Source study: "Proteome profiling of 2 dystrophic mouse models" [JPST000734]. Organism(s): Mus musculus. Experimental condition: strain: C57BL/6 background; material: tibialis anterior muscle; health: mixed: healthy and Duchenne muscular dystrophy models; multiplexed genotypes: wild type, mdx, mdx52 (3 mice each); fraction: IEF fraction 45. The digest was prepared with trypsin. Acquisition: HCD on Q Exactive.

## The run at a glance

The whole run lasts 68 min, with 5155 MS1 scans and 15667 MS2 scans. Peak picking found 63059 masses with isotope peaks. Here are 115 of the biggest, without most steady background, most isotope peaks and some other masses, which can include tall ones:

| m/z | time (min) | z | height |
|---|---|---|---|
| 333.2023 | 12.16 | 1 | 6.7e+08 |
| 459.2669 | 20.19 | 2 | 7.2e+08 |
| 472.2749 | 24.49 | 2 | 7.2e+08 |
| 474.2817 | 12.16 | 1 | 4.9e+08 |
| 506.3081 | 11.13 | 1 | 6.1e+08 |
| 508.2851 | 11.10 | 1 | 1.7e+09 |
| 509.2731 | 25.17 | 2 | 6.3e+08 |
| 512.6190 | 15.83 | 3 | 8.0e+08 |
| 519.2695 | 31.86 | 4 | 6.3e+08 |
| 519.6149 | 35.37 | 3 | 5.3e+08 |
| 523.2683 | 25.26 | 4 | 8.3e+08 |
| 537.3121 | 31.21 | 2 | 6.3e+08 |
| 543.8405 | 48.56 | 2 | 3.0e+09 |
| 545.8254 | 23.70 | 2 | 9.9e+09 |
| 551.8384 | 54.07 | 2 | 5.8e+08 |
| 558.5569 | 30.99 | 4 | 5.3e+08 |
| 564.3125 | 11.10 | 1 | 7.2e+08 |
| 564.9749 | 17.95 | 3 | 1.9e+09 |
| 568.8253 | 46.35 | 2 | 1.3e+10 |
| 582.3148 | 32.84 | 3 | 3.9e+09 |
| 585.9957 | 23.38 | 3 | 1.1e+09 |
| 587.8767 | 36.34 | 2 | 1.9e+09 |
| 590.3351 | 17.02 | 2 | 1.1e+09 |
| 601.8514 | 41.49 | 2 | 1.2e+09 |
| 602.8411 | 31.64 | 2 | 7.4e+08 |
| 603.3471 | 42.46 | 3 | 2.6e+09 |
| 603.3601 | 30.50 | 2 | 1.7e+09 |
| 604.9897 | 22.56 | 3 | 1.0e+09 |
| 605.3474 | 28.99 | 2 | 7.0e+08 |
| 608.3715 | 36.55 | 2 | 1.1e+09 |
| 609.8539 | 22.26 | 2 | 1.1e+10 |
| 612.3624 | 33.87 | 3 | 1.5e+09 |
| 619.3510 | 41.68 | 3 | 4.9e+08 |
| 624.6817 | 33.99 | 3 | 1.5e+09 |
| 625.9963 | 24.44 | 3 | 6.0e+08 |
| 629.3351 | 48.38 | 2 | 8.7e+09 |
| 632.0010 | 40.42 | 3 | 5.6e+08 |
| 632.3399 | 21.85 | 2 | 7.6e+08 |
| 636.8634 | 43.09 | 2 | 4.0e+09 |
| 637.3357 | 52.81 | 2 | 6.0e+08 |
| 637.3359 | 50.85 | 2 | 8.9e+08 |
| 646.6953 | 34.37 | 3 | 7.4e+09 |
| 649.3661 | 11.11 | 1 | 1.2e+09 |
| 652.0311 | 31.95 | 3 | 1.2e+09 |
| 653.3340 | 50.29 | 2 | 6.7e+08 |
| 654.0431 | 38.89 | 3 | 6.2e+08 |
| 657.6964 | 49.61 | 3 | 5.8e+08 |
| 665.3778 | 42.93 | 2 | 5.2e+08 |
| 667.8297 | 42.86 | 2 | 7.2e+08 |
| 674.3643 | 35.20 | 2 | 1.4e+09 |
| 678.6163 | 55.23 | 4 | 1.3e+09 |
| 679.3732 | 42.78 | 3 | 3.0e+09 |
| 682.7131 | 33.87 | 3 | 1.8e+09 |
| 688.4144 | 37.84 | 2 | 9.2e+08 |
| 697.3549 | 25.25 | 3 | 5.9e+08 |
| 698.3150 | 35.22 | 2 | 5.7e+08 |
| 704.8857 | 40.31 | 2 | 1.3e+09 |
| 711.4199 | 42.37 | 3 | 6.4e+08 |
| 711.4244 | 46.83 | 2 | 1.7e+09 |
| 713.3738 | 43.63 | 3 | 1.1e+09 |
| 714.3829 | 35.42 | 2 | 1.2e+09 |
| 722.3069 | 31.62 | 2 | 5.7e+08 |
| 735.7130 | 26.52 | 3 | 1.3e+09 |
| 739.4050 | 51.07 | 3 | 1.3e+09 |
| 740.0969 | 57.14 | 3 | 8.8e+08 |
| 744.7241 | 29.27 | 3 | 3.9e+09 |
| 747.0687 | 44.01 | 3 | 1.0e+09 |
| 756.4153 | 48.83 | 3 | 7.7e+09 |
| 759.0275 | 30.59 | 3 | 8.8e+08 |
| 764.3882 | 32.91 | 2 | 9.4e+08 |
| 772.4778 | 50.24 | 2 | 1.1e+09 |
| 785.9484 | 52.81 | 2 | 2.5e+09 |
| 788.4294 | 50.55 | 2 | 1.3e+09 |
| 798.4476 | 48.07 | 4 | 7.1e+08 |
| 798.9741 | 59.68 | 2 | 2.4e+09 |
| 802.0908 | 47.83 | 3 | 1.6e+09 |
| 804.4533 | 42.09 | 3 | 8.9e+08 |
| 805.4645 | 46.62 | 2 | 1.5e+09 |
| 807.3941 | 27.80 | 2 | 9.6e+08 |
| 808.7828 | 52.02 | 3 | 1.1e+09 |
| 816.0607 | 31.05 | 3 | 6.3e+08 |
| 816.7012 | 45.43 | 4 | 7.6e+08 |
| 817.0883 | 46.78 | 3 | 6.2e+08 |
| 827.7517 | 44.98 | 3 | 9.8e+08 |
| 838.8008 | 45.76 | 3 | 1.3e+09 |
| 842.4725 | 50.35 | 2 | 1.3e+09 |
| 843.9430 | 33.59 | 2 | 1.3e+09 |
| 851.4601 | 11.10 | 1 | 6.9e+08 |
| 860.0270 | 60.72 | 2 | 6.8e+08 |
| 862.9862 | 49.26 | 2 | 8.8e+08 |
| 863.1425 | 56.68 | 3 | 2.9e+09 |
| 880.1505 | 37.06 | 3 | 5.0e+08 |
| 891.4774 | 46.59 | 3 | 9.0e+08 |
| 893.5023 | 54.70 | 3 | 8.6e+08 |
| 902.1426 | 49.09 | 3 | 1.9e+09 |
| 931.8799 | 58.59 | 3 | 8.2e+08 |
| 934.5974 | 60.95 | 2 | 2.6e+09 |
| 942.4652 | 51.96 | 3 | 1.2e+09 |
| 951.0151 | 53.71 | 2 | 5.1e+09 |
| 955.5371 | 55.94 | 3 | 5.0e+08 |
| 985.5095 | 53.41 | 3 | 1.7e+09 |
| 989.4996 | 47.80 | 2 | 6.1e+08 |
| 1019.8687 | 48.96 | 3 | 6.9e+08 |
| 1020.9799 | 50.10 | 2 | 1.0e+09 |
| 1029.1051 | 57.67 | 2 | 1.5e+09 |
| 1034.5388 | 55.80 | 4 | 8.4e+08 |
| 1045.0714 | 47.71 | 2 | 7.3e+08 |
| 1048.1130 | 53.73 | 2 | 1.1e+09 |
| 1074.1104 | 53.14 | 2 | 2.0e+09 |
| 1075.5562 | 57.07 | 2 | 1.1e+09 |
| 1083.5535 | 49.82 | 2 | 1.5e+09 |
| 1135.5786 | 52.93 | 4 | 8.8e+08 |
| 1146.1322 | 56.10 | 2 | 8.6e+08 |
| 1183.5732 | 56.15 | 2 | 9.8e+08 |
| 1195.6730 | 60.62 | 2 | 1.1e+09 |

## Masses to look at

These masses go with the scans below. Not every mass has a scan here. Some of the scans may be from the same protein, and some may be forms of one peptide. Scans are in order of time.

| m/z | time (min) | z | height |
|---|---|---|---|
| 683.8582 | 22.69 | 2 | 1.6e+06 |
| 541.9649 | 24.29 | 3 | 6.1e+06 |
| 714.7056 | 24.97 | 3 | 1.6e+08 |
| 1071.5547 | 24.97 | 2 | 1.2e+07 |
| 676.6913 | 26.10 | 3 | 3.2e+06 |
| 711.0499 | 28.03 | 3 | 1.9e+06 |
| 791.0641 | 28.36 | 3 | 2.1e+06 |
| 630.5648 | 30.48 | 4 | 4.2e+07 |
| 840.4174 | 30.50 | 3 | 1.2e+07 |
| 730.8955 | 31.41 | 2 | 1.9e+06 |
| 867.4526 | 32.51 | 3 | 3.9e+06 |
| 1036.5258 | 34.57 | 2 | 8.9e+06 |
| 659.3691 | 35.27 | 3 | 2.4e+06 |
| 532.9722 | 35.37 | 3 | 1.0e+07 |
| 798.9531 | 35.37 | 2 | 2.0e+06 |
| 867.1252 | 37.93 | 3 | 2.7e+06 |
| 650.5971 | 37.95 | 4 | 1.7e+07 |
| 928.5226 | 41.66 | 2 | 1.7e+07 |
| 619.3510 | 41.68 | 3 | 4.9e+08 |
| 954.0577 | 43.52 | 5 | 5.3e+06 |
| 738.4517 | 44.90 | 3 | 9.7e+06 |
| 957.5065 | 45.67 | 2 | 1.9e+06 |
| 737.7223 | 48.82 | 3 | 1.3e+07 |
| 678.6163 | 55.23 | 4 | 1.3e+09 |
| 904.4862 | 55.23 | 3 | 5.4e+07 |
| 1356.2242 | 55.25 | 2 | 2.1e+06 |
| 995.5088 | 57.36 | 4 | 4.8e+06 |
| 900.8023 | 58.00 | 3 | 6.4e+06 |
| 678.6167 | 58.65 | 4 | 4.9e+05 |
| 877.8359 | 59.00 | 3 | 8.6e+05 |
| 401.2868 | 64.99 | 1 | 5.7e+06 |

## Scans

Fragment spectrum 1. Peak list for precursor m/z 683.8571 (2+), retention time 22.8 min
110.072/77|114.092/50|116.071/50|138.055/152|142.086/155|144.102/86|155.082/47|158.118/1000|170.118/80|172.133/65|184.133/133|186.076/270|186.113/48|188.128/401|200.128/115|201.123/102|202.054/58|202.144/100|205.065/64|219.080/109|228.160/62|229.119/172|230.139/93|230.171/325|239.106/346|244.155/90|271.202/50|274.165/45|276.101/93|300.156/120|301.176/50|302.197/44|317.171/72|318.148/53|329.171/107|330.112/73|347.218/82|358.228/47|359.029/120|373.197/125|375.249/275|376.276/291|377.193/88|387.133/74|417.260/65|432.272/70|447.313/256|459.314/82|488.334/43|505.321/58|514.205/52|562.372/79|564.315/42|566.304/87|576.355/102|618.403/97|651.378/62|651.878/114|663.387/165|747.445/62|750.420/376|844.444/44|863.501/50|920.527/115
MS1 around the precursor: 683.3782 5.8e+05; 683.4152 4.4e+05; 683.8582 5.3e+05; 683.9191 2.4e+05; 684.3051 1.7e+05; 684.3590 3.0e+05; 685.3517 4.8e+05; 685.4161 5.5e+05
Annotation: y5+ (750.420); cleaved tag (230.171); y1+ (376.276); y2+ (447.313); b2+ (229.119); y4+ (663.387); b3+ (300.156); y7+ (920.527); a2+ (201.123); y3+ (576.355); internal-AM[+15.9949]G (276.101); internal-M[+15.9949]GI (318.148); y6+ (863.501)
Potential peptides:
1) VEAM[+15.9949]GISSEAK[+229.1629] (99%)
Source protein: Titin (Ttn, A2ASS6)

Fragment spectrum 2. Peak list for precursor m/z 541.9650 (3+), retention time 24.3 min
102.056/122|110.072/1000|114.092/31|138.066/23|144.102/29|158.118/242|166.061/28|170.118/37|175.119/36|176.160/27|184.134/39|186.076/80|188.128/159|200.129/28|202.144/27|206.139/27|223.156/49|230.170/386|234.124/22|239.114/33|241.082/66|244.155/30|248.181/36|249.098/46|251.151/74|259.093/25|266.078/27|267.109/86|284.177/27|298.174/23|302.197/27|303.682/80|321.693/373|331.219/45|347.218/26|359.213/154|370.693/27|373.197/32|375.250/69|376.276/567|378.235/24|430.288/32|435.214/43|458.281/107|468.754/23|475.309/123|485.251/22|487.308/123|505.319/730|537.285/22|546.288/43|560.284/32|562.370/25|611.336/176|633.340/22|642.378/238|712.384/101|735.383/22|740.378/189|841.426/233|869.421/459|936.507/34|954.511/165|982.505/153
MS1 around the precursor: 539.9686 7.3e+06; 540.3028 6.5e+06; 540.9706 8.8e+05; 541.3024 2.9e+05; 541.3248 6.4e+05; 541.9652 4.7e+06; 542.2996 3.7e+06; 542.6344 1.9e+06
Annotation: Imm-H (110.072); y2+ (505.319); y1+ (376.276); b5+ (869.421); cleaved tag (230.170); y3++ (321.693); y3+ (642.378); a5+ (841.426); b4+ (740.378); b3+ (611.336); a6+ (954.511); b1+ (359.213); b6+ (982.505); y2-H2O+ (487.308); Imm-E (102.056); b2+ (458.281); a4+ (712.384); internal-HE (267.109); internal-LH (251.151); internal-EE-H2O (241.082); internal-LH-CO (223.156); internal-HE-H2O (249.098); a1+ (331.219); b5++ (435.214); internal-HE-CO (239.114); a2+ (430.288); b7++ (560.284); y2-H2O++ (244.155); b4++ (370.693); internal-EE (259.093); y4++ (378.235); y8++ (633.340)
Potential peptides:
1) [+229.1629]-EVH[+15.9949]EELHEK[+229.1629] (75%)
2) none of these (25%)
Source protein: Titin (Ttn, A2ASS6), if the peptide is right

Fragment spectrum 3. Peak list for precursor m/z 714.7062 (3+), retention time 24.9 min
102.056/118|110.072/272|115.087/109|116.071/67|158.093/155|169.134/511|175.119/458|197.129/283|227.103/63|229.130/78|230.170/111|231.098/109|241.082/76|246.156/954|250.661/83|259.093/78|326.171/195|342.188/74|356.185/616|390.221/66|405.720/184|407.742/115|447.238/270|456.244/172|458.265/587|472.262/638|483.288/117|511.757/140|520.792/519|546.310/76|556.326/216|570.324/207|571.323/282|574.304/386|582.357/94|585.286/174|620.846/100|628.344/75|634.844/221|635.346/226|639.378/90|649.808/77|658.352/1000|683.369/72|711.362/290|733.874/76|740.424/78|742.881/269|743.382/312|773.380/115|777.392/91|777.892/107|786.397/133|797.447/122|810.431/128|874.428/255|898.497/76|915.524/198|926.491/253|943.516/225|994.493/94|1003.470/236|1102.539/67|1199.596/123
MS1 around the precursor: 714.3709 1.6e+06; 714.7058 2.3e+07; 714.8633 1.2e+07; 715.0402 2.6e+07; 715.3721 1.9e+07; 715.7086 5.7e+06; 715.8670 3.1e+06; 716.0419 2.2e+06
Annotation: y6+ (658.352); y2+ (246.156); b7++ (472.262); b8++ (520.792); internal-PV-CO (169.134); y1+ (175.119); b12++ iso1 (743.382); internal-PV (197.129); y5+ (571.323); b12++ (742.881); y8+ (874.428); b7-NH3+ (926.491); y9+ (1003.470); b10++ iso1 (635.346); b7+ (943.516); b10++ (634.844); b9++ (570.324); a7+ (915.524); internal-EPV (326.171); y1-NH3+ (158.093); b13++ (786.397); y11+ (1199.596); b6-NH3+ (797.447); Imm-E (102.056); b2-NH3+ (483.288); b6++ (407.742); y7+ (773.380); cleaved tag (230.170); internal-ET (231.098); b13-H2O++ iso1 (777.892); b3-NH3+ (582.357); b13-H2O++ (777.392); b4-NH3+ (639.378); b2++ (250.661); y2-NH3+ (229.130); b5-NH3+ (740.424); b12-H2O++ (733.874); y10+ (1102.539); internal-EP (227.103)
Potential peptides:
1) [+229.1629]-NRVGTGEPVETDSPVEAR (99%)
Source protein: Titin (Ttn, A2ASS6)

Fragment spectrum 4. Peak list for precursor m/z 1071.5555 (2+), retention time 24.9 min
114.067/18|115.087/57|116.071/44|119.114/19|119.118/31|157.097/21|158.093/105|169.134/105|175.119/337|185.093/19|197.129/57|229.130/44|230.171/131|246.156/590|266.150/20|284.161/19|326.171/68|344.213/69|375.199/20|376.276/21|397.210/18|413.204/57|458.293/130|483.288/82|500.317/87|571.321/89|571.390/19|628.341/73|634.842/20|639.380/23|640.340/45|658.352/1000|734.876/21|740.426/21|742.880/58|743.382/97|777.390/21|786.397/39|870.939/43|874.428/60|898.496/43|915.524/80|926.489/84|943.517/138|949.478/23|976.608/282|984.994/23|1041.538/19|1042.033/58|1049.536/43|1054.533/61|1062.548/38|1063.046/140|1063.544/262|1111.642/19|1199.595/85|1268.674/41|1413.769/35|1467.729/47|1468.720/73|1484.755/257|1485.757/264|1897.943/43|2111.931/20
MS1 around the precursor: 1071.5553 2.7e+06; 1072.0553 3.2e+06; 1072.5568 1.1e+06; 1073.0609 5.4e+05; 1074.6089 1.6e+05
The same neutral mass as scan 3, in a different charge state and at about the same time. The peaks in common include scan 3's b12++, b13++, y1+, y2+, y5+, y6+, y8+ and y11+.
Annotation: y6+ (658.352); y2+ (246.156); y1+ (175.119); b12+ iso1 (1485.757); p-NH3++ iso1 (1063.544); b12+ (1484.755); p-NH3++ (1063.046); b7+ (943.517); cleaved tag (230.171); y1-NH3+ (158.093); internal-PV-CO (169.134); b12++ iso1 (743.382); y5+ (571.321); b2+ (500.317); y11+ (1199.595); b7-NH3+ (926.489); b2-NH3+ (483.288); a7+ (915.524); b12-NH3+ iso1 (1468.720); b1+ (344.213); internal-EPV (326.171); y8+ (874.428); b12++ (742.880); internal-SPVE (413.204); internal-PV (197.129); b12-NH3+ (1467.729); y6-H2O+ (640.340); y2-NH3+ (229.130); b10+ (1268.674); b13++ (786.397); p-H2O++ (1062.548); b4-NH3+ (639.380); internal-VG (157.097); b5-NH3+ (740.426); b13-H2O++ (777.390); b10++ (634.842); y3+ (375.199); internal-SPV-H2O (266.150); internal-SP (185.093); a3+ (571.390); internal-SPV (284.161); internal-PVEA (397.210)
Potential peptides:
1) [+229.1629]-NRVGTGEPVETDSPVEAR (99%)
Source protein: Titin (Ttn, A2ASS6)

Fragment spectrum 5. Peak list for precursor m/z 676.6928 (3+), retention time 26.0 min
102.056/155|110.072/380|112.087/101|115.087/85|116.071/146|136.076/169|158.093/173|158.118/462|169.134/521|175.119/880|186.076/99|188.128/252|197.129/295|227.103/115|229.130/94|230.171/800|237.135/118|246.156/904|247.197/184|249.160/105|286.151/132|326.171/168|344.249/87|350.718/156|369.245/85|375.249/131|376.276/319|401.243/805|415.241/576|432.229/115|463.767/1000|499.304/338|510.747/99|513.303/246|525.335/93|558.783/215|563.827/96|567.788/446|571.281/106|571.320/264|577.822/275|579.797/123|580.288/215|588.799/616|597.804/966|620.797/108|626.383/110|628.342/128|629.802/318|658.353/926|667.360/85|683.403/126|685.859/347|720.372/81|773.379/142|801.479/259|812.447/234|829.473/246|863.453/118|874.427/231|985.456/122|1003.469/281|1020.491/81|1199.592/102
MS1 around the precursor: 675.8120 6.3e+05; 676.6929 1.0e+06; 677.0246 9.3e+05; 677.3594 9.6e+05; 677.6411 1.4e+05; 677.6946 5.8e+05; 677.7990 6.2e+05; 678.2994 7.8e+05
Relative to scan 4, this peptide measures about 114.04 Da lighter. Shared peaks include that scan's y1+, y2+, y5+, y6+, y8+ and y11+. Moved by the same mass, divided by the ion's charge: scan 4's b7+ to 829.473 (b6+ here), b10++ to 577.822 (b9++ here), b12++ to 685.859 (b11++ here).
Annotation: b7++ (463.767); y6+ (658.353); y2+ (246.156); y1+ (175.119); cleaved tag (230.171); b6++ (415.241); internal-PV-CO (169.134); b11++ (685.859); internal-PV (197.129); y9+ (1003.469); b9++ (577.822); y5+ (571.320); a6+ (801.479); b6+ (829.473); b8++ (513.303); b6-NH3+ (812.447); y8+ (874.427); y1-NH3+ (158.093); internal-EPV (326.171); b5++ (350.718); Imm-E (102.056); y7+ (773.379); b10++ (628.342); b5-NH3+ (683.403); y9-H2O+ (985.456); internal-EP (227.103); b4-NH3+ (626.383); y11+ (1199.592); Imm-R-NH3 (112.087); y2-NH3+ (229.130); b3-NH3+ (525.335); b12-H2O++ (720.372)
Potential peptides:
1) [+229.1629]-RVGTGEPVETDSPVEAR (99%)
Source protein: Titin (Ttn, A2ASS6)

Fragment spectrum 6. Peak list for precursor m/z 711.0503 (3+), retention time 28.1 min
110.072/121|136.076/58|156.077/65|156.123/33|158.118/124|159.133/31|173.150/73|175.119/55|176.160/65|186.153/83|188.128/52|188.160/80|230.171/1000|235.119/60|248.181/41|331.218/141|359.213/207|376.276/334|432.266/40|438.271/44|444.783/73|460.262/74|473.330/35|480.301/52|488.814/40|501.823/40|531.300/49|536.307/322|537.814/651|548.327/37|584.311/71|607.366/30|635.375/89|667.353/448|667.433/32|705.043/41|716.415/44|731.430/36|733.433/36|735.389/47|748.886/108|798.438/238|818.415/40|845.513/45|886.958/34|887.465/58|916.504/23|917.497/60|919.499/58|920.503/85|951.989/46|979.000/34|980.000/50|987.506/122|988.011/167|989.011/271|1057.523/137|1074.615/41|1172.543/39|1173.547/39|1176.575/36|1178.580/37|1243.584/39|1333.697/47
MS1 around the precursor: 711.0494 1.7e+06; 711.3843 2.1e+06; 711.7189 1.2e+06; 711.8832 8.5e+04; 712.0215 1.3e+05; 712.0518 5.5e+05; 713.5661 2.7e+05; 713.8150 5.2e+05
Annotation: cleaved tag (230.171); b6++ (537.814); b9++ (667.353); y1+ (376.276); y2+ (536.307); y4+ (798.438); b1+ (359.213); a1+ (331.218); y7+ (1057.523); b10++ (748.886); y3+ (635.375); b2+ (460.262); b4++ (444.783); Imm-Y (136.076); y12++ iso1 (887.465); b5++ (480.301); b3+ (531.300); b9+ (1333.697); p-H2O+++ (705.043); b6+ (1074.615); a2+ (432.266); y8+ iso1 (1173.547); y8+ (1172.543); y9+ (1243.584); y12++ (886.958)
Potential peptides:
1) [+229.1629]-ETAK[+229.1629]ADSGDYVC[+57.0215]K[+229.1629] (99%)
Source protein: Titin (Ttn, A2ASS6)

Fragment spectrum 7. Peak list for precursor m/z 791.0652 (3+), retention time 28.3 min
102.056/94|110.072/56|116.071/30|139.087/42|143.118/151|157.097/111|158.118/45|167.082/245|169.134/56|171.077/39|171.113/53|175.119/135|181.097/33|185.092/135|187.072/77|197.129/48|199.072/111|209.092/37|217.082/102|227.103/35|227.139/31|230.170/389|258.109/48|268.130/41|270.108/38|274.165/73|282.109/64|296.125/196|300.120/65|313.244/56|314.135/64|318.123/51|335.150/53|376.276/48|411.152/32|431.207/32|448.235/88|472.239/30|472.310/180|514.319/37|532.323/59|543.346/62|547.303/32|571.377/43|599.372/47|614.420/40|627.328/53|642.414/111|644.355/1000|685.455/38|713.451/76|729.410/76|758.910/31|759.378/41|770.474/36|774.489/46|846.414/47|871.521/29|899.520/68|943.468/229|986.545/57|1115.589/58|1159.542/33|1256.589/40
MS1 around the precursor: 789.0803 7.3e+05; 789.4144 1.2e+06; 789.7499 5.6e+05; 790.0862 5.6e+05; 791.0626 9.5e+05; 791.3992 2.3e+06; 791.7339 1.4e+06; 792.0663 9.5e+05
Annotation: y5+ (644.355); cleaved tag (230.170); internal-PS-H2O (167.082); y8+ (943.468); internal-SEP-H2O (296.125); internal-NK[+229.1629] (472.310); a2+ (143.118); y1+ (175.119); internal-PS (185.092); internal-PS-CO (157.097); internal-ES-H2O (199.072); b4+ (642.414); internal-ES (217.082); Imm-E (102.056); y3+ (448.235); internal-GE (187.072); b5+ (713.451); b7+ (899.520); internal-PSD (300.120); internal-PSD-H2O (282.109); internal-SEP (314.135); internal-NK[+229.1629]A (543.346); b9+ (1115.589); b8+ (986.545); internal-PV-CO (169.134); y2+ (335.150); b2+ (171.113); y5-NH3+ (627.328); y2-NH3+ (318.123); internal-AGE (258.109); internal-PV (197.129); y7+ (846.414); internal-VNK[+229.1629] (571.377); b3-NH3+ (268.130); y6+ (759.378); y11+ (1256.589); a4+ (614.420); a5+ (685.455); internal-EP-H2O (209.092); b6+ (770.474); internal-EP (227.103); y10+ (1159.542); y4+ (547.303); y3-NH3+ (431.207); y8++ (472.239); a7+ (871.521)
Potential peptides:
1) AVNK[+229.1629]AGESEPSEPSDPVLC[+57.0215]R (99%)
Source protein: Titin (Ttn, A2ASS6)

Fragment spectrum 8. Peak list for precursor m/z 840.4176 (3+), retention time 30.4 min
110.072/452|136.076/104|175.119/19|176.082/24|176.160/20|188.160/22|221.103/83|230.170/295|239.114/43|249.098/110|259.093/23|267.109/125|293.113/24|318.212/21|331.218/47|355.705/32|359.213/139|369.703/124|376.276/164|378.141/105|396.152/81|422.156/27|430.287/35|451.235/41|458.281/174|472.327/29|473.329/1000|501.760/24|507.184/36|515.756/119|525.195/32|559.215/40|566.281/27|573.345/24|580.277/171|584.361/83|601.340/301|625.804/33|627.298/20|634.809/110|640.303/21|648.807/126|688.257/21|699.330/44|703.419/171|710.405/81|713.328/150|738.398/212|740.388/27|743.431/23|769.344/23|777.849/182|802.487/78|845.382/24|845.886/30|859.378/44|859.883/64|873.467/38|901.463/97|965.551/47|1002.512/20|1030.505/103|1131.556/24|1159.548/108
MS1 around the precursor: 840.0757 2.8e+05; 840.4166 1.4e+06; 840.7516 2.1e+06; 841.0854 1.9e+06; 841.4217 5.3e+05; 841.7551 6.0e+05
Annotation: y2+ (473.329); Imm-H (110.072); b3+ (601.340); cleaved tag (230.170); b4+ (738.398); b10++ (777.849); b2+ (458.281); b7++ (580.277); y4+ (703.419); y1+ (376.276); b9++ (713.328); b1+ (359.213); b8++ (648.807); internal-EH (267.109); b4++ (369.703); b6++ (515.756); internal-EH-H2O (249.098); b7+ (1159.548); internal-EEH-H2O (378.141); Imm-Y (136.076); b6+ (1030.505); b5+ (901.463); y3-H2O+ (584.361); a4+ (710.405); internal-EEH (396.152); y5+ (802.487); b11++ iso1 (859.883); a1+ (331.218); y6+ (965.551); b11++ (859.378); internal-EH-CO (239.114); b5++ (451.235); internal-HYEE (559.215); a5+ (873.467); a2+ (430.287); internal-EEHE (525.195); internal-YEE (422.156); a3+ (573.345); internal-YE (293.113); a7+ (1131.556); internal-EE (259.093); y13+++ (640.303); a6+ (1002.512)
Potential peptides:
1) [+229.1629]-EVE[+14.0157]HYEEHEEYVTEPK[+229.1629] (90%)
Source protein: Titin (Ttn, A2ASS6)

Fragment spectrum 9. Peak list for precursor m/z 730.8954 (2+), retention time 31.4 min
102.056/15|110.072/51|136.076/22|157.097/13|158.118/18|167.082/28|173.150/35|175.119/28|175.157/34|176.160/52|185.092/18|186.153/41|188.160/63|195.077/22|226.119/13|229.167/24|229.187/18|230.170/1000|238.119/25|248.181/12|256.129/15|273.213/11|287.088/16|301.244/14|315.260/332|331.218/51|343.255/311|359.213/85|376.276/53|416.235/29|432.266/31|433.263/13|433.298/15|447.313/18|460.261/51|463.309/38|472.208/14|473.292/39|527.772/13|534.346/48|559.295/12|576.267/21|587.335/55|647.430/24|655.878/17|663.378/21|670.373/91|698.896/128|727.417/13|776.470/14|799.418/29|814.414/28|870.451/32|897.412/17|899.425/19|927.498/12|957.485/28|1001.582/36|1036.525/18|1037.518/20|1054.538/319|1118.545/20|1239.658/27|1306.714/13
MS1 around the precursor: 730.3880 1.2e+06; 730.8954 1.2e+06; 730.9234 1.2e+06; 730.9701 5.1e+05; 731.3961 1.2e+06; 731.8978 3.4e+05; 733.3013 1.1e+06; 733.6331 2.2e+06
Annotation: cleaved tag (230.170); a1+ (315.260); y8-CH4SO+ (1054.538); b1+ (343.255); p-CH4SO++ (698.896); y4-CH4SO+ (670.373); y3+ (587.335); y1+ (376.276); y2+ (473.292); y6-CH4SO+ (870.451); y5-CH4SO+ (799.418); y7-CH4SO+ (957.485); internal-PSA-H2O (238.119); y8+ (1118.545); internal-PSA (256.129); Imm-E (102.056); b5+ (727.417)
Potential peptides:
1) [+229.1629]-IPSAEM[+15.9949]ND[-18.0106]K[+229.1629] (90%)
Source protein: Titin (Ttn, A2ASS6)

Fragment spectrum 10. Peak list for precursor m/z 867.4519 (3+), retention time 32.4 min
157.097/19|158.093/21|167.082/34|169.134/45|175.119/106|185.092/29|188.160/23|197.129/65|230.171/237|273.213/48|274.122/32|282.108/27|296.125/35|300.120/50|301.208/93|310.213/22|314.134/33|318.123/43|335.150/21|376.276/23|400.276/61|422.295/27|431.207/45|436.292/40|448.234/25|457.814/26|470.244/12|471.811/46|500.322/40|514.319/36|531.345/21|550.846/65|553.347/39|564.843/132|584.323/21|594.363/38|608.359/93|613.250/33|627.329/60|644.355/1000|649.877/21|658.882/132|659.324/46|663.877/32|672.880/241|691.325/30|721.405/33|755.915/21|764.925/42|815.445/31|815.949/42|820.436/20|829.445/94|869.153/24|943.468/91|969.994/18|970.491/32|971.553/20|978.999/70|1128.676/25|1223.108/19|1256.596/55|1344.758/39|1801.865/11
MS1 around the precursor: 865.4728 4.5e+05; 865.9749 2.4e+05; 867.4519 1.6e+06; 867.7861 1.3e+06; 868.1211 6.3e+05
Relative to scan 7, this peptide measures about 229.16 Da heavier. Shared peaks include scan 7's y1+, y2+, y3+, y5+, y8+ and y11+. Shifted by that mass: that scan's b2+ to 400.276, b7+ to 1128.676, b9+ to 1344.758.
Annotation: y5+ (644.355); b9++ (672.880); cleaved tag (230.171); b7++ (564.843); y1+ (175.119); b12++ (829.445); b8++ (608.359); b1+ (301.208); y8+ (943.468); b15++ (978.999); internal-PV (197.129); b2+ (400.276); y5-NH3+ (627.329); y11+ (1256.596); internal-PSD (300.120); a1+ (273.213); b5++ (471.811); y3-NH3+ (431.207); internal-PV-CO (169.134); y2-NH3+ (318.123); b11++ (764.925); b4++ (436.292); b6++ (500.322); b9+ (1344.758); b3+ (514.319); internal-SEP-H2O (296.125); internal-PS-H2O (167.082); internal-SEP (314.134); internal-PSEPSD (613.250); b10++ (721.405); b15-NH3++ (970.491); b9-H2O++ (663.877); internal-LC[+57.0215] (274.122); internal-PS (185.092); internal-PSD-H2O (282.108); b7+ (1128.676); y3+ (448.234); internal-PVL (310.213); y2+ (335.150); y1-NH3+ (158.093); b11-H2O++ (755.915); b12-H2O++ (820.436); internal-PS-CO (157.097); b15-H2O++ (969.994); internal-PVLC[+57.0215] (470.244)
Potential peptides:
1) [+229.1629]-AVNK[+229.1629]AGESEPSEPSDPVLC[+57.0215]R (99%)
Source protein: Titin (Ttn, A2ASS6)

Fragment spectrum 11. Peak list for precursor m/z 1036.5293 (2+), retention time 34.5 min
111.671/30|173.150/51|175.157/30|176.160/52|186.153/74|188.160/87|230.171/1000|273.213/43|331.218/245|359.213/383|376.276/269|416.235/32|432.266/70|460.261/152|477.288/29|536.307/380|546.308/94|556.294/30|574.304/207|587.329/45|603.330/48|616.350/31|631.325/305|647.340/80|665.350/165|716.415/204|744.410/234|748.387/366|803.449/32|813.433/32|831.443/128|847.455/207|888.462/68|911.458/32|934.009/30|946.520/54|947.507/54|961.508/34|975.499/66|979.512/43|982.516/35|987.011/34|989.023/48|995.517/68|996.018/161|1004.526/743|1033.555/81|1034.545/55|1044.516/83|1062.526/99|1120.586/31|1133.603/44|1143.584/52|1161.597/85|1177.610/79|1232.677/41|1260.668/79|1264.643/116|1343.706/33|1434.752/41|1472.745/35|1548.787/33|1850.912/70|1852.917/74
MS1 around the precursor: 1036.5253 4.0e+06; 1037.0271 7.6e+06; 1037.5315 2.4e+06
Annotation: cleaved tag (230.171); p-CH4SO++ (1004.526); b1+ (359.213); y2+ (536.307); y4-CH4SO+ (748.387); b4+ (631.325); y1+ (376.276); a1+ (331.218); b5+ (744.410); b3+ (574.304); y5-CH4SO+ (847.455); a5+ (716.415); y3+ (665.350); b2+ (460.261); b6+ (831.443); y10-CH4SO+ (1264.643); b9+ (1062.526); a3+ (546.308); b10+ (1161.597); b9-H2O+ (1044.516); y7-CH4SO+ (1033.555); y3-H2O+ (647.340); b11+ (1260.668); y9-CH4SO+ (1177.610); a2+ (432.266); b7+ (888.462); b8+ (975.499); a8+ (947.507); y6-CH4SO+ (946.520); b10-H2O+ (1143.584); a4+ (603.330); a10+ (1133.603); a11+ (1232.677); y12-CH4SO+ (1434.752); b13-CH4SO+ (1472.745); b12-CH4SO+ (1343.706); y13-CH4SO+ (1548.787); y5+ (911.458); a6+ (803.449); b6-H2O+ (813.433); y8-CH4SO+ (1120.586); b3-H2O+ (556.294)
Potential peptides:
1) [+229.1629]-ETNGLSGSSVVM[+15.9949]EC[+57.0215]K[+229.1629] (99%)
Source protein: Titin (Ttn, A2ASS6)

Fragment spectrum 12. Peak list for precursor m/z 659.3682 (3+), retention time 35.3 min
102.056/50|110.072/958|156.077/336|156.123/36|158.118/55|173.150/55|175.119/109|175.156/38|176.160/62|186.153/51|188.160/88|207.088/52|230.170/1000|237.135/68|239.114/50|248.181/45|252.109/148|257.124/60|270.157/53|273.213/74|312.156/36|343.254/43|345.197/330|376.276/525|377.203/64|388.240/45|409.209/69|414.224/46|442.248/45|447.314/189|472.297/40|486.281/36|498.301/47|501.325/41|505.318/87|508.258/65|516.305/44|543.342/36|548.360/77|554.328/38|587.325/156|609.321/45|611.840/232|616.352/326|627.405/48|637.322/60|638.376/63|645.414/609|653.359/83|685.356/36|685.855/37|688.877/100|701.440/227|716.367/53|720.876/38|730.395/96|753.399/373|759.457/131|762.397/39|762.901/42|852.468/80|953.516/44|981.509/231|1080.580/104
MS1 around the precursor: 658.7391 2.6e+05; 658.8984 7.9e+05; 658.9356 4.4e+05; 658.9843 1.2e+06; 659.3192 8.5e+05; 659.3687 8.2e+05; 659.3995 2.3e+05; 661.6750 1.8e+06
Annotation: cleaved tag (230.170); Imm-H (110.072); y4+ (645.414); y1+ (376.276); b5+ (753.399); b1+ (345.197); b7+ (981.509); y2+ (447.314); internal-HN (252.109); y5+ (759.457); b8+ (1080.580); p-H2O+++ (653.359); b6+ (852.468); y3+ (548.360); internal-PPVD (409.209); internal-VH (237.135); b4+ (638.376); internal-PPVDVE (637.322); Imm-E (102.056); y4-H2O+ (627.405); y7++ (498.301); b9++ (609.321); b2+ (442.248); a7+ (953.516); internal-PVD (312.156)
Potential peptides:
1) [+229.1629]-DPPVDVEVHNPTAK[+229.1629] (99%)
Source protein: Titin (Ttn, A2ASS6)

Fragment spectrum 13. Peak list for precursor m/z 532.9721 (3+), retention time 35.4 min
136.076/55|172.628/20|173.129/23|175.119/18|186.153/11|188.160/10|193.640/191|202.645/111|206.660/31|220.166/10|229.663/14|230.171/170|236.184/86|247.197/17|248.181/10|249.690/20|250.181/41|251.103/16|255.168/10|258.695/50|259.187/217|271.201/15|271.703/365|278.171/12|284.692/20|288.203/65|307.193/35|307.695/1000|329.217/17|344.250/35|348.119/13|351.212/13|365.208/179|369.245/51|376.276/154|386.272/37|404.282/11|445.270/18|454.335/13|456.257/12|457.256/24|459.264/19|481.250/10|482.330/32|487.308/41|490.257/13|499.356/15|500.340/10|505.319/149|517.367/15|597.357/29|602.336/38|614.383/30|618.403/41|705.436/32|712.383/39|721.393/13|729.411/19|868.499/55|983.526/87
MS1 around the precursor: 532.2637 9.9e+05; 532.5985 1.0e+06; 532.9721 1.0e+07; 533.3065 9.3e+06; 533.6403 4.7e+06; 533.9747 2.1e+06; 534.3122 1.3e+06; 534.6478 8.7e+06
Annotation: b3++ (307.695); b1++ (193.640); b4++ (365.208); cleaved tag (230.171); y1+ (376.276); y2+ (505.319); y6+ (983.526); y5+ (868.499); Imm-Y (136.076); y2-H2O+ (487.308); b2++ (250.181); y3+ (618.403); b4-NH3+ (712.383); b1+ (386.272); b2-NH3+ (482.330); y4+ (705.436); b3+ (614.383); b3-NH3+ (597.357); b4+ (729.411); internal-YS (251.103); b2+ (499.356); b6++ (490.257); b6-H2O++ (481.250)
Potential peptides:
1) [+229.1629]-RLN[+0.9840]DYSIEK[+229.1629] (99%)
Source protein: Titin (Ttn, A2ASS6)

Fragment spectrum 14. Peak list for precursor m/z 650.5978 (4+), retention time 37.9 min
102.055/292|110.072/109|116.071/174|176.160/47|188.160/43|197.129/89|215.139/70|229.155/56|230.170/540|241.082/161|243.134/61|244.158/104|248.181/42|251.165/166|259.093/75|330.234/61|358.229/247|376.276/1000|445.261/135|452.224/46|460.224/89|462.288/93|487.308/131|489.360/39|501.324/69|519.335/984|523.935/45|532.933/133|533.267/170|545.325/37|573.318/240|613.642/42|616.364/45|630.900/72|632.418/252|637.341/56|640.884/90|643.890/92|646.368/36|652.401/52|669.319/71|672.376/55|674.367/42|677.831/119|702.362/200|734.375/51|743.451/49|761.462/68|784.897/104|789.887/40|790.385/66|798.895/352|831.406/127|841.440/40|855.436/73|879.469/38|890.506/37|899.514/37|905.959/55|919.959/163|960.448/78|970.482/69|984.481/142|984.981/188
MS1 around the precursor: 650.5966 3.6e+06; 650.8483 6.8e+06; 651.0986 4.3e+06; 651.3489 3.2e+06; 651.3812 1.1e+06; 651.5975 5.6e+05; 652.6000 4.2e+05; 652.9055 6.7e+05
Annotation: y1+ (376.276); y2+ (519.335); cleaved tag (230.170); b11++ (798.895); Imm-E (102.055); y3+ (632.418); b1+ (358.229); b3+ (573.318); b4+ (702.362); b14++ iso1 (984.981); b11+++ iso1 (533.267); y2-H2O++ (251.165); b13++ (919.959); internal-EE-H2O (241.082); b14++ (984.481); b2+ (445.261); b11+++ (532.933); b5+ (831.406); b9++ (677.831); Imm-H (110.072); b6+ (960.448); internal-EE (259.093); b12++ (855.436); b9-NH3++ (669.319); internal-LE-CO (215.139); y2-H2O+ (501.324); y4+ (761.462); b11-NH3++ (790.385); internal-LE (243.134); a1+ (330.234); b10++ (734.375); y4-H2O+ (743.451); b9+++ (452.224); b13+++ (613.642); a4+ (674.367); b11-H2O++ (789.887); y5+ (890.506); a3+ (545.325)
Potential peptides:
1) [+229.1629]-QSQEEETHRLEIEELE[+14.0157]K[+229.1629] (90%)
Source protein: Titin (Ttn, A2ASS6)

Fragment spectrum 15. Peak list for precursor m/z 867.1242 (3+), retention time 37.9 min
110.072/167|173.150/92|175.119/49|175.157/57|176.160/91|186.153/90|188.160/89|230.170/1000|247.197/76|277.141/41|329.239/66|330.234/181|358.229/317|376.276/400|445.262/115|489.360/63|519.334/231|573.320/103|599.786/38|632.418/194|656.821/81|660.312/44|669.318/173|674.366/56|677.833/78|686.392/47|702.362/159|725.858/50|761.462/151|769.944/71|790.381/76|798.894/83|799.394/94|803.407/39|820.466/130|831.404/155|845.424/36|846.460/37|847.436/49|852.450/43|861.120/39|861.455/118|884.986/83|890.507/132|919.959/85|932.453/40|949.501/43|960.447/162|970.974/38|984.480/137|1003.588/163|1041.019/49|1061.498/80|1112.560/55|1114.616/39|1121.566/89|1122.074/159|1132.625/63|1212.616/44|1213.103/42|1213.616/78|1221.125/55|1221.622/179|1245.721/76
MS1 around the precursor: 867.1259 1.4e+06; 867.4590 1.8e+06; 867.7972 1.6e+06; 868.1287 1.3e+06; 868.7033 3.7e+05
The same neutral mass as scan 14, at another charge and at about the same time. Shared peaks include that scan's b11++, b13++, b14++, y1+, y2+, y3+, y4+ and y5+.
Annotation: cleaved tag (230.170); y1+ (376.276); b1+ (358.229); y2+ (519.334); y3+ (632.418); a1+ (330.234); b9-NH3++ (669.318); Imm-H (110.072); y6+ (1003.588); b6+ (960.447); y16++ iso1 (1122.074); b4+ (702.362); b5+ (831.404); y4+ (761.462); b14++ (984.480); y5+ (890.507); y11++ (820.466); p-NH3+++ (861.455); b2+ (445.262); b3+ (573.320); b11++ iso1 (799.394); y16++ (1121.566); b13++ (919.959); y12++ (884.986); b11++ (798.894); b7+ (1061.498); b9++ (677.833); b11-NH3++ (790.381); y8+ (1245.721); y10++ (769.944); y7+ (1132.625); a4+ (674.366); b16++ (1112.560); b10-NH3++ (725.858); b15++ (1041.019); y13++ (949.501); a6+ (932.453); p-H2O+++ (861.120); a5+ (803.407); y7-H2O+ (1114.616); b8++ (599.786)
Potential peptides:
1) [+229.1629]-QSQEEETHRLEIEELE[+14.0157]K[+229.1629] (90%)
Source protein: Titin (Ttn, A2ASS6)

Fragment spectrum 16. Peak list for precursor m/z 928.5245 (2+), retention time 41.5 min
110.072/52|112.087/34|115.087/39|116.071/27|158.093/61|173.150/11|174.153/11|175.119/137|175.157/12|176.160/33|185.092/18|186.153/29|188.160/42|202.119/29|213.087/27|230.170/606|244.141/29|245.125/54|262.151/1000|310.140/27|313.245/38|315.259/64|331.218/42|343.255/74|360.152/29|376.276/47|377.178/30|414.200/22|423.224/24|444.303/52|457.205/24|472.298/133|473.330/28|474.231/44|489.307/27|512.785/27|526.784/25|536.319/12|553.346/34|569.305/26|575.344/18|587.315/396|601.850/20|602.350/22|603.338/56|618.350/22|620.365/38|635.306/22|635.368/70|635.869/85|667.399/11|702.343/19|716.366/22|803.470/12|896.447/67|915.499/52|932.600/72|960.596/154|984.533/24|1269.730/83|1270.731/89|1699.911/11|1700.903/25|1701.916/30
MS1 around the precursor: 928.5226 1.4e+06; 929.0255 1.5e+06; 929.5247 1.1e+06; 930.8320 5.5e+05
Annotation: y2+ (262.151); cleaved tag (230.170); y5+ (587.315); b4+ (960.596); y1+ (175.119); b2+ (472.298); b7+ iso1 (1270.731); b7++ iso1 (635.869); b7+ (1269.730); b1+ (343.255); a4+ (932.600); b7++ (635.368); y8+ (896.447); a1+ (315.259); y1-NH3+ (158.093); b3+ (603.338); y2-NH3+ (245.125); a2+ (444.303); y4+ (474.231); Imm-R-NH3 (112.087); y3+ (377.178); y3-NH3+ (360.152); y2-H2O+ (244.141); internal-MK[+229.1629] (489.307); internal-PD (213.087); internal-PPD (310.140); y5-H2O+ (569.305); internal-PPDI (423.224); y4-NH3+ (457.205); internal-PPDIPD (635.306); y9-H2O++ (618.350); y6+ (702.343); internal-PD-CO (185.092); a3+ (575.344); internal-K[+229.1629]PPD (667.399)
Potential peptides:
1) [+229.1629]-LEMK[+229.1629]PPDIPDSR (99%)
Source protein: Titin (Ttn, A2ASS6)

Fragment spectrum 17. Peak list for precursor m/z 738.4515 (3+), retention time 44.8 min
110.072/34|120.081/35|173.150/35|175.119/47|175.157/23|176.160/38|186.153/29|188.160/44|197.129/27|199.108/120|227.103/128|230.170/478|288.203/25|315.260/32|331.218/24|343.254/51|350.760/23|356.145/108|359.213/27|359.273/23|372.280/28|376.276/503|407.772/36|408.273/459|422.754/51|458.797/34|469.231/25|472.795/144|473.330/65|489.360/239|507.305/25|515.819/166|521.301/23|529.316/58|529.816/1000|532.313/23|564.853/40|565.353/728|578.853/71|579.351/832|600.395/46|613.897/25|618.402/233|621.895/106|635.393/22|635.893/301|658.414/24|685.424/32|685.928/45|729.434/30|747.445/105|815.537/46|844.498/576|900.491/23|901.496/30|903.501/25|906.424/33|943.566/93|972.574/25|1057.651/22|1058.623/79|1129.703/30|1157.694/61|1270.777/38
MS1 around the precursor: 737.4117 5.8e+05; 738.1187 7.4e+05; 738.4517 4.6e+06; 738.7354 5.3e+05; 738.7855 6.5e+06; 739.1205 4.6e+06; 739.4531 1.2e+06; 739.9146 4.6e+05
Annotation: b5++ (529.816); b6++ (579.351); y5+ (844.498); y1+ (376.276); cleaved tag (230.170); b3++ (408.273); b7++ (635.893); y2+ (489.360); y3+ (618.402); b4++ (472.795); internal-PE (227.103); internal-PE-CO (199.108); internal-PEE (356.145); y4+ (747.445); y6+ (943.566); b5+ (1058.623); b6+ (1157.694); b1+ (343.254); y5++ (422.754); y3-H2O+ (600.395); b3+ (815.537); b8++ iso1 (685.928); b7+ (1270.777); a1+ (315.260); b8++ (685.424); y4-H2O+ (729.434); a6+ (1129.703); internal-VP (197.129); internal-PEEI (469.231); b2++ (350.760); b5-NH3++ (521.301)
Potential peptides:
1) [+229.1629]-IK[+229.1629]DENVIVPEEIK[+229.1629] (99%)
Source protein: Titin (Ttn, A2ASS6)

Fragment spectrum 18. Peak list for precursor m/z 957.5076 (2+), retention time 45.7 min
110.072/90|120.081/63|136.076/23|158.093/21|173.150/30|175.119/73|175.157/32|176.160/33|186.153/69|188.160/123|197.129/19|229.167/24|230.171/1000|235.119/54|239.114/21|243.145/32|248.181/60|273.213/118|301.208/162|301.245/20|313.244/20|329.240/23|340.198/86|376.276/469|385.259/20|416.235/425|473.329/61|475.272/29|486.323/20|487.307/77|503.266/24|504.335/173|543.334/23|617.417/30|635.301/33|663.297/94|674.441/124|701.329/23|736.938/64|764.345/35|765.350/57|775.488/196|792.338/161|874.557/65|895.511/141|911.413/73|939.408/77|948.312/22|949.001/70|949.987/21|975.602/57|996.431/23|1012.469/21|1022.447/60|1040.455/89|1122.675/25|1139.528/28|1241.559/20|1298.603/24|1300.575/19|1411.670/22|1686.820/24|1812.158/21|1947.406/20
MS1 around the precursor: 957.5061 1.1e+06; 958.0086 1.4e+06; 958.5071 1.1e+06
Annotation: cleaved tag (230.171); y1+ (376.276); b2+ (416.235); y5+ (775.488); y2+ (504.335); b1+ (301.208); b5+ (792.338); y4+ (674.441); a1+ (273.213); b4+ (663.297); b7+ (1040.455); y2-NH3+ (487.307); b6+ (939.408); a6+ (911.413); p-NH3++ (949.001); y6+ (874.557); Imm-F (120.081); b7-H2O+ (1022.447); y7+ (975.602); a5+ (764.345); a4+ (635.301); y3+ (617.417); a3+ (475.272); b8+ (1139.528); y8+ (1122.675); b3+ (503.266); y2-H2O+ (486.323)
Potential peptides:
1) [+229.1629]-ADSC[+57.0215]EFTVTGLQK[+229.1629] (99%)
Source protein: Titin (Ttn, A2ASS6)

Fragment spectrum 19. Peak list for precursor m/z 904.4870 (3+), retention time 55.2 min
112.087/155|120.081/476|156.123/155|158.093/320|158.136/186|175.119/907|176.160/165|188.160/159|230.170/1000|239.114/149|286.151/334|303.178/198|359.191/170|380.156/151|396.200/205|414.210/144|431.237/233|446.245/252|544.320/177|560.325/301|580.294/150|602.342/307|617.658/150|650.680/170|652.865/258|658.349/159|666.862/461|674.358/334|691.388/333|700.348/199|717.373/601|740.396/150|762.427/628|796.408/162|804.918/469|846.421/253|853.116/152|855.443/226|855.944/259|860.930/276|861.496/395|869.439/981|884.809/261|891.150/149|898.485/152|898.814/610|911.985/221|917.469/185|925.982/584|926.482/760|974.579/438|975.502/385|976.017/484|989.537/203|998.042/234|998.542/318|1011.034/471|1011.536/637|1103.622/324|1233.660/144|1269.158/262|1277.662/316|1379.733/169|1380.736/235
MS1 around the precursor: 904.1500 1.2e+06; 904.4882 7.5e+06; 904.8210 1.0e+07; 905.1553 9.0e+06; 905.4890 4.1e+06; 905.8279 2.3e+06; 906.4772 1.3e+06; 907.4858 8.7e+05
Annotation: cleaved tag (230.170); b10++ (869.439); y1+ (175.119); b11++ iso1 (926.482); b13++ iso1 (1011.536); y6+ (762.427); p-NH3+++ (898.814); b4+ (717.373); b11++ (925.982); Imm-F (120.081); b13++ (1011.034); b9++ (804.918); b7++ (666.862); y8+ (974.579); y7+ (861.496); y5-NH3+ (674.358); y2-NH3+ (286.151); y5+ (691.388); y9+ (1103.622); y1-NH3+ (158.093); y14++ iso1 (998.542); b3+ (602.342); b10-NH3++ (860.930); b17++ (1269.158); b5+ (846.421); b2+ (446.245); y11+ iso1 (1380.736); y14++ (998.042); y3+ (431.237); y14-NH3++ (989.537); b4-NH3+ (700.348); y2+ (303.178); b11-NH3++ (917.469); y4+ (544.320); b4++ (359.191); y11+ (1379.733); b9-NH3++ (796.408); b7-NH3++ (658.349); Imm-R-NH3 (112.087); p-H2O+++ (898.485); b8++ (740.396); y3-NH3+ (414.210)
Potential peptides:
1) [+229.1629]-SERDEK[+229.1629]EFEELVAFIQQR (99%)
Source protein: Titin (Ttn, A2ASS6)

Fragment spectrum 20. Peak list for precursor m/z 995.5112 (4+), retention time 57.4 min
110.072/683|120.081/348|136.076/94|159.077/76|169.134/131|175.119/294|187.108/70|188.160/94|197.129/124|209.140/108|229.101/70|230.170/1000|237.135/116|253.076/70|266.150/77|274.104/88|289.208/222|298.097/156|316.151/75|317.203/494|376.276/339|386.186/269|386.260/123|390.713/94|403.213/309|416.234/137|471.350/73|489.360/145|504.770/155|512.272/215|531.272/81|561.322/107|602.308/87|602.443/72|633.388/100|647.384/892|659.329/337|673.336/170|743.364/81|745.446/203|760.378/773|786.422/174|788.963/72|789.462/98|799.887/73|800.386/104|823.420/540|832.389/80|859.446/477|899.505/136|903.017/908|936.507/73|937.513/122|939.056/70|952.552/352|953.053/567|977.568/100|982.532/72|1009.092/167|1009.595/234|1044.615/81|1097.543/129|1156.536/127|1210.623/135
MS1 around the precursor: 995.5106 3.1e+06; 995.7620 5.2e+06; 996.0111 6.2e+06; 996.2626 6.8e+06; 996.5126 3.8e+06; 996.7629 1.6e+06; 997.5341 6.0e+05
Annotation: cleaved tag (230.170); b12++ (903.017); b7++ (647.384); y7+ (760.378); Imm-H (110.072); b13++ iso1 (953.053); b5+ (823.420); b1+ (317.203); y8+ (859.446); b13++ (952.552); Imm-F (120.081); y6+ (659.329); y3+ (403.213); y1+ (175.119); y10+++ (386.186); b14++ iso1 (1009.595); a1+ (289.208); internal-PVSID (512.272); b9++ (745.446); b14++ (1009.092); internal-C[+57.0215]H (298.097); internal-PV-CO (169.134); y10+ (1156.536); internal-PV (197.129); a2+ (386.260); internal-HV (237.135); internal-HV-CO (209.140); b3+ (561.322); internal-PFFDIK[+229.1629] (977.568); b10++ iso1 (789.462); internal-GES (274.104); y5+ (602.308); y4+ (531.272); b15++ (1044.615); internal-SA (159.077); internal-SID (316.151); internal-IK[+229.1629] (471.350); b6+ (936.507); b10++ (788.963); internal-VS (187.108); internal-PM (229.101)
Potential peptides:
1) [+229.1629]-SPFFDIK[+229.1629]PVSIDVIAGESADFEC[+57.0215]HVTGAQPMR (99%)
Source protein: Titin (Ttn, A2ASS6)

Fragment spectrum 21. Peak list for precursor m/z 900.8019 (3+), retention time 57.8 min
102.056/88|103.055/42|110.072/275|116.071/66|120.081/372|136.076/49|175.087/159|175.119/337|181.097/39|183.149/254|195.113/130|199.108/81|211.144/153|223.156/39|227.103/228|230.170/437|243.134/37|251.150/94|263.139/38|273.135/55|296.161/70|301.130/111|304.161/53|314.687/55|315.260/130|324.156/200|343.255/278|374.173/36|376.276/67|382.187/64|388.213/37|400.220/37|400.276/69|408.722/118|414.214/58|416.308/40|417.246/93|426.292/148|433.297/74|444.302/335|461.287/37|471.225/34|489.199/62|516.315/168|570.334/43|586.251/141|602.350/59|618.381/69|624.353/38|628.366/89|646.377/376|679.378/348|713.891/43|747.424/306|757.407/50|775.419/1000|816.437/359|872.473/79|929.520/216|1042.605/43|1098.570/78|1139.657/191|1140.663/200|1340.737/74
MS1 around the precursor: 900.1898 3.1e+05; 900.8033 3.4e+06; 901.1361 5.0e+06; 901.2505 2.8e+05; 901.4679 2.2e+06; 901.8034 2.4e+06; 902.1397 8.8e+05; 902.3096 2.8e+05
Annotation: b4+ (775.419); cleaved tag (230.170); b3+ (646.377); Imm-F (120.081); y6+ (816.437); y5+ (679.378); y1+ (175.119); b2+ (444.302); a4+ (747.424); b1+ (343.255); Imm-H (110.072); internal-PI-CO (183.149); internal-EP (227.103); y7+ (929.520); y9+ iso1 (1140.663); internal-EPP (324.156); y9+ (1139.657); y4+ (516.315); internal-PI (211.144); b2-H2O+ (426.292); internal-PPEFD (586.251); a1+ (315.260); internal-PP (195.113); y6++ (408.722); internal-HY (301.130); internal-LH (251.150); y3+ (417.246); b3-H2O+ (628.366); Imm-E (102.056); internal-EP-CO (199.108); b5+ (872.473); b7+ (1098.570); y12+ (1340.737); a3+ (618.381); internal-PEFD (489.199); internal-LHY (414.214); internal-HY-CO (273.135); y2+ (304.161); b4-H2O+ (757.407); Imm-Y (136.076); y8+ (1042.605); y9++ (570.334); a2+ (416.308); internal-LH-CO (223.156); internal-PILHY (624.353); internal-YV (263.139); internal-PILH (461.287); internal-LE (243.134); y3-NH3+ (400.220); internal-PEF (374.173); internal-PPEF (471.225)
Potential peptides:
1) [+229.1629]-LTW[+15.9949]EPPEFDGGSPILHYVLER (90%)
Source protein: Titin (Ttn, A2ASS6)

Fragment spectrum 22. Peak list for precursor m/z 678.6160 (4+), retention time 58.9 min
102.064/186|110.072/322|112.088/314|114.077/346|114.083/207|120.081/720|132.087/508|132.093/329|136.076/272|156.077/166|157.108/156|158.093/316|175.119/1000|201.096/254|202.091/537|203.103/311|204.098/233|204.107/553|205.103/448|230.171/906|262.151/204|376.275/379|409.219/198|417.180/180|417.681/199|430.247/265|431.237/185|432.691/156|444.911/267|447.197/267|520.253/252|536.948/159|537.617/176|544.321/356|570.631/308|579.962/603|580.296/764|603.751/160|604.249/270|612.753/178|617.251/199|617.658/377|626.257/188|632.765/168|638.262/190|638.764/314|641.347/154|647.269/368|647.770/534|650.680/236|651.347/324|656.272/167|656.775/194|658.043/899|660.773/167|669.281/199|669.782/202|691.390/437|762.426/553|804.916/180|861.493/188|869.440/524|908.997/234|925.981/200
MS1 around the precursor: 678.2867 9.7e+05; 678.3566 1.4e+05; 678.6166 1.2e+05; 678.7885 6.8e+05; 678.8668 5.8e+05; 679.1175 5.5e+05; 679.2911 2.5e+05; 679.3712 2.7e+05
Same neutral mass as scan 19, at another charge, but 4 min later. Shared peaks include scan 19's b10++, b11++, y1+, y3+, y4+, y5+, y6+ and y7+.
Annotation: y1+ (175.119); cleaved tag (230.171); b10+++ iso1 (580.296); Imm-F (120.081); b10+++ (579.962); y6+ (762.426); b10++ (869.440); y5+ (691.390); b11+++ (617.658); y4+ (544.321); y1-NH3+ (158.093); Imm-R-NH3 (112.088); b7+++ (444.911); b12+++ (650.680); b11++ (925.981); y7+ (861.493); y3+ (431.237); b9++ (804.916); b9+++ (536.948); y1-H2O+ (157.108)
Potential peptides:
1) [+229.1629]-SERDEK[+229.1629]EFEELVAFIQQR (99%)
Source protein: Titin (Ttn, A2ASS6)

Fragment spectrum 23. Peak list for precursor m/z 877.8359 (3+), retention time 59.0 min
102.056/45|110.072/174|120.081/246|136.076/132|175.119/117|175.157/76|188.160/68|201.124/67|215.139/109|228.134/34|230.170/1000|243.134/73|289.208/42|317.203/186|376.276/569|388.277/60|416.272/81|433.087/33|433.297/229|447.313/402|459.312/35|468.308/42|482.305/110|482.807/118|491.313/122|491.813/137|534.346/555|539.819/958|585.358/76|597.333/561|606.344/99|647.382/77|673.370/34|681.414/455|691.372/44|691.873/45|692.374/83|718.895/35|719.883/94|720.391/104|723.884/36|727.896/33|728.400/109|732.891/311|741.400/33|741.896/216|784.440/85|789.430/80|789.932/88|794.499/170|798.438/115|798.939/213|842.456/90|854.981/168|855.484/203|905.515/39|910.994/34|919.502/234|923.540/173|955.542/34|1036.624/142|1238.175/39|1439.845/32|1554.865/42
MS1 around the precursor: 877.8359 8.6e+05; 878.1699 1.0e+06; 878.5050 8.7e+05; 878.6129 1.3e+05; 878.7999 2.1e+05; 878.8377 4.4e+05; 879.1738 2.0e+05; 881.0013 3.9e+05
Annotation: cleaved tag (230.170); b5++ (539.819); y1+ (376.276); b6++ (597.333); y3+ (534.346); y4+ (681.414); y2+ (447.313); b9-H2O++ (732.891); Imm-F (120.081); b12++ (919.502); b9++ (741.896); b10++ iso1 (798.939); b11++ iso1 (855.484); b1+ (317.203); y6+ (923.540); y5+ (794.499); b11++ (854.981); y7+ (1036.624); b4++ iso1 (482.807); b10++ (798.438); b4++ (482.305); internal-TI (215.139); b3+ (606.344); b10-NH3++ (789.932); b2+ (416.272); b10-H2O++ (789.430); internal-LE (243.134); a2+ (388.277); Imm-E (102.056); b8++ iso1 (691.873); b8++ (691.372); a1+ (289.208); b12-NH3++ (910.994)
Potential peptides:
1) [+229.1629]-SVW[+3.9949]K[+229.1629]DDTSTILELFSAK[+229.1629] (90%)
Source protein: Titin (Ttn, A2ASS6)

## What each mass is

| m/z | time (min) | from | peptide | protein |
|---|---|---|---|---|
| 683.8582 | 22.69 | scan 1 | VEAM[+15.9949]GISSEAK[+229.1629] | Ttn |
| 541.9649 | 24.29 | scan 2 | [+229.1629]-EVH[+15.9949]EELHEK[+229.1629] (uncertain) | Ttn, if the peptide is right |
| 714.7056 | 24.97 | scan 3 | [+229.1629]-NRVGTGEPVETDSPVEAR | Ttn |
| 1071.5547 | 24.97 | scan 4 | [+229.1629]-NRVGTGEPVETDSPVEAR | Ttn |
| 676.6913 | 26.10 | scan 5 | [+229.1629]-RVGTGEPVETDSPVEAR | Ttn |
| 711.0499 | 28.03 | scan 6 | [+229.1629]-ETAK[+229.1629]ADSGDYVC[+57.0215]K[+229.1629] | Ttn |
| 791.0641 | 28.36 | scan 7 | AVNK[+229.1629]AGESEPSEPSDPVLC[+57.0215]R | Ttn |
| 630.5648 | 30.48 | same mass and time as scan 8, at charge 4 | [+229.1629]-EVE[+14.0157]HYEEHEEYVTEPK[+229.1629] | Ttn |
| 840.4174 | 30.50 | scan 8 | [+229.1629]-EVE[+14.0157]HYEEHEEYVTEPK[+229.1629] | Ttn |
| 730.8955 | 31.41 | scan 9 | [+229.1629]-IPSAEM[+15.9949]ND[-18.0106]K[+229.1629] | Ttn |
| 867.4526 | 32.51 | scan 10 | [+229.1629]-AVNK[+229.1629]AGESEPSEPSDPVLC[+57.0215]R | Ttn |
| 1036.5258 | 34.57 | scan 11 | [+229.1629]-ETNGLSGSSVVM[+15.9949]EC[+57.0215]K[+229.1629] | Ttn |
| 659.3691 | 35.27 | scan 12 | [+229.1629]-DPPVDVEVHNPTAK[+229.1629] | Ttn |
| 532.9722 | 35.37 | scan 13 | [+229.1629]-RLN[+0.9840]DYSIEK[+229.1629] | Ttn |
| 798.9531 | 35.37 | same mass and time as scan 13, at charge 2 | [+229.1629]-RLN[+0.9840]DYSIEK[+229.1629] | Ttn |
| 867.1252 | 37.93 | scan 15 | [+229.1629]-QSQEEETHRLEIEELE[+14.0157]K[+229.1629] | Ttn |
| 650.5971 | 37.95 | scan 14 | [+229.1629]-QSQEEETHRLEIEELE[+14.0157]K[+229.1629] | Ttn |
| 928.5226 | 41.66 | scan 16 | [+229.1629]-LEMK[+229.1629]PPDIPDSR | Ttn |
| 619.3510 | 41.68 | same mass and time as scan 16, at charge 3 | [+229.1629]-LEMK[+229.1629]PPDIPDSR | Ttn |
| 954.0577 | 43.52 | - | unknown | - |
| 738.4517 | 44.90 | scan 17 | [+229.1629]-IK[+229.1629]DENVIVPEEIK[+229.1629] | Ttn |
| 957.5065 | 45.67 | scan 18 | [+229.1629]-ADSC[+57.0215]EFTVTGLQK[+229.1629] | Ttn |
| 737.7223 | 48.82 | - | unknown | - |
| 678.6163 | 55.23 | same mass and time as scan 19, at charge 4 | [+229.1629]-SERDEK[+229.1629]EFEELVAFIQQR | Ttn |
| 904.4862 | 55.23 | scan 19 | [+229.1629]-SERDEK[+229.1629]EFEELVAFIQQR | Ttn |
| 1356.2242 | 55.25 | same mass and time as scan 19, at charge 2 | [+229.1629]-SERDEK[+229.1629]EFEELVAFIQQR | Ttn |
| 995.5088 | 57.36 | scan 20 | [+229.1629]-SPFFDIK[+229.1629]PVSIDVIAGESADFEC[+57.0215]HVTGAQPMR | Ttn |
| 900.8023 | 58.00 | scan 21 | [+229.1629]-LTW[+15.9949]EPPEFDGGSPILHYVLER | Ttn |
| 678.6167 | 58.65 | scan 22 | [+229.1629]-SERDEK[+229.1629]EFEELVAFIQQR | Ttn |
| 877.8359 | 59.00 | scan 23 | [+229.1629]-SVW[+3.9949]K[+229.1629]DDTSTILELFSAK[+229.1629] | Ttn |
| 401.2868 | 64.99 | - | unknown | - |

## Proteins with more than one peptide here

- Scans 1, 3, 4, 5, 6, 7, 8, 9, 10, 11, 12, 13, 14, 15, 16, 17, 18, 19, 20, 21, 22 and 23: 18 peptides of Titin (Ttn, A2ASS6). These scans cover residues 5703-5719, 7158-7189, 7592-7600, 8578-8592, 8761-8769, 9295-9307, 9503-9537, 9818-9829, 10649-10664, 13789-13799, 14932-14944, 14957-14974, 15848-15867, 16287-16307, 16370-16383 and 16503-16515 of its 35213 residues. Scan 2 may belong here too.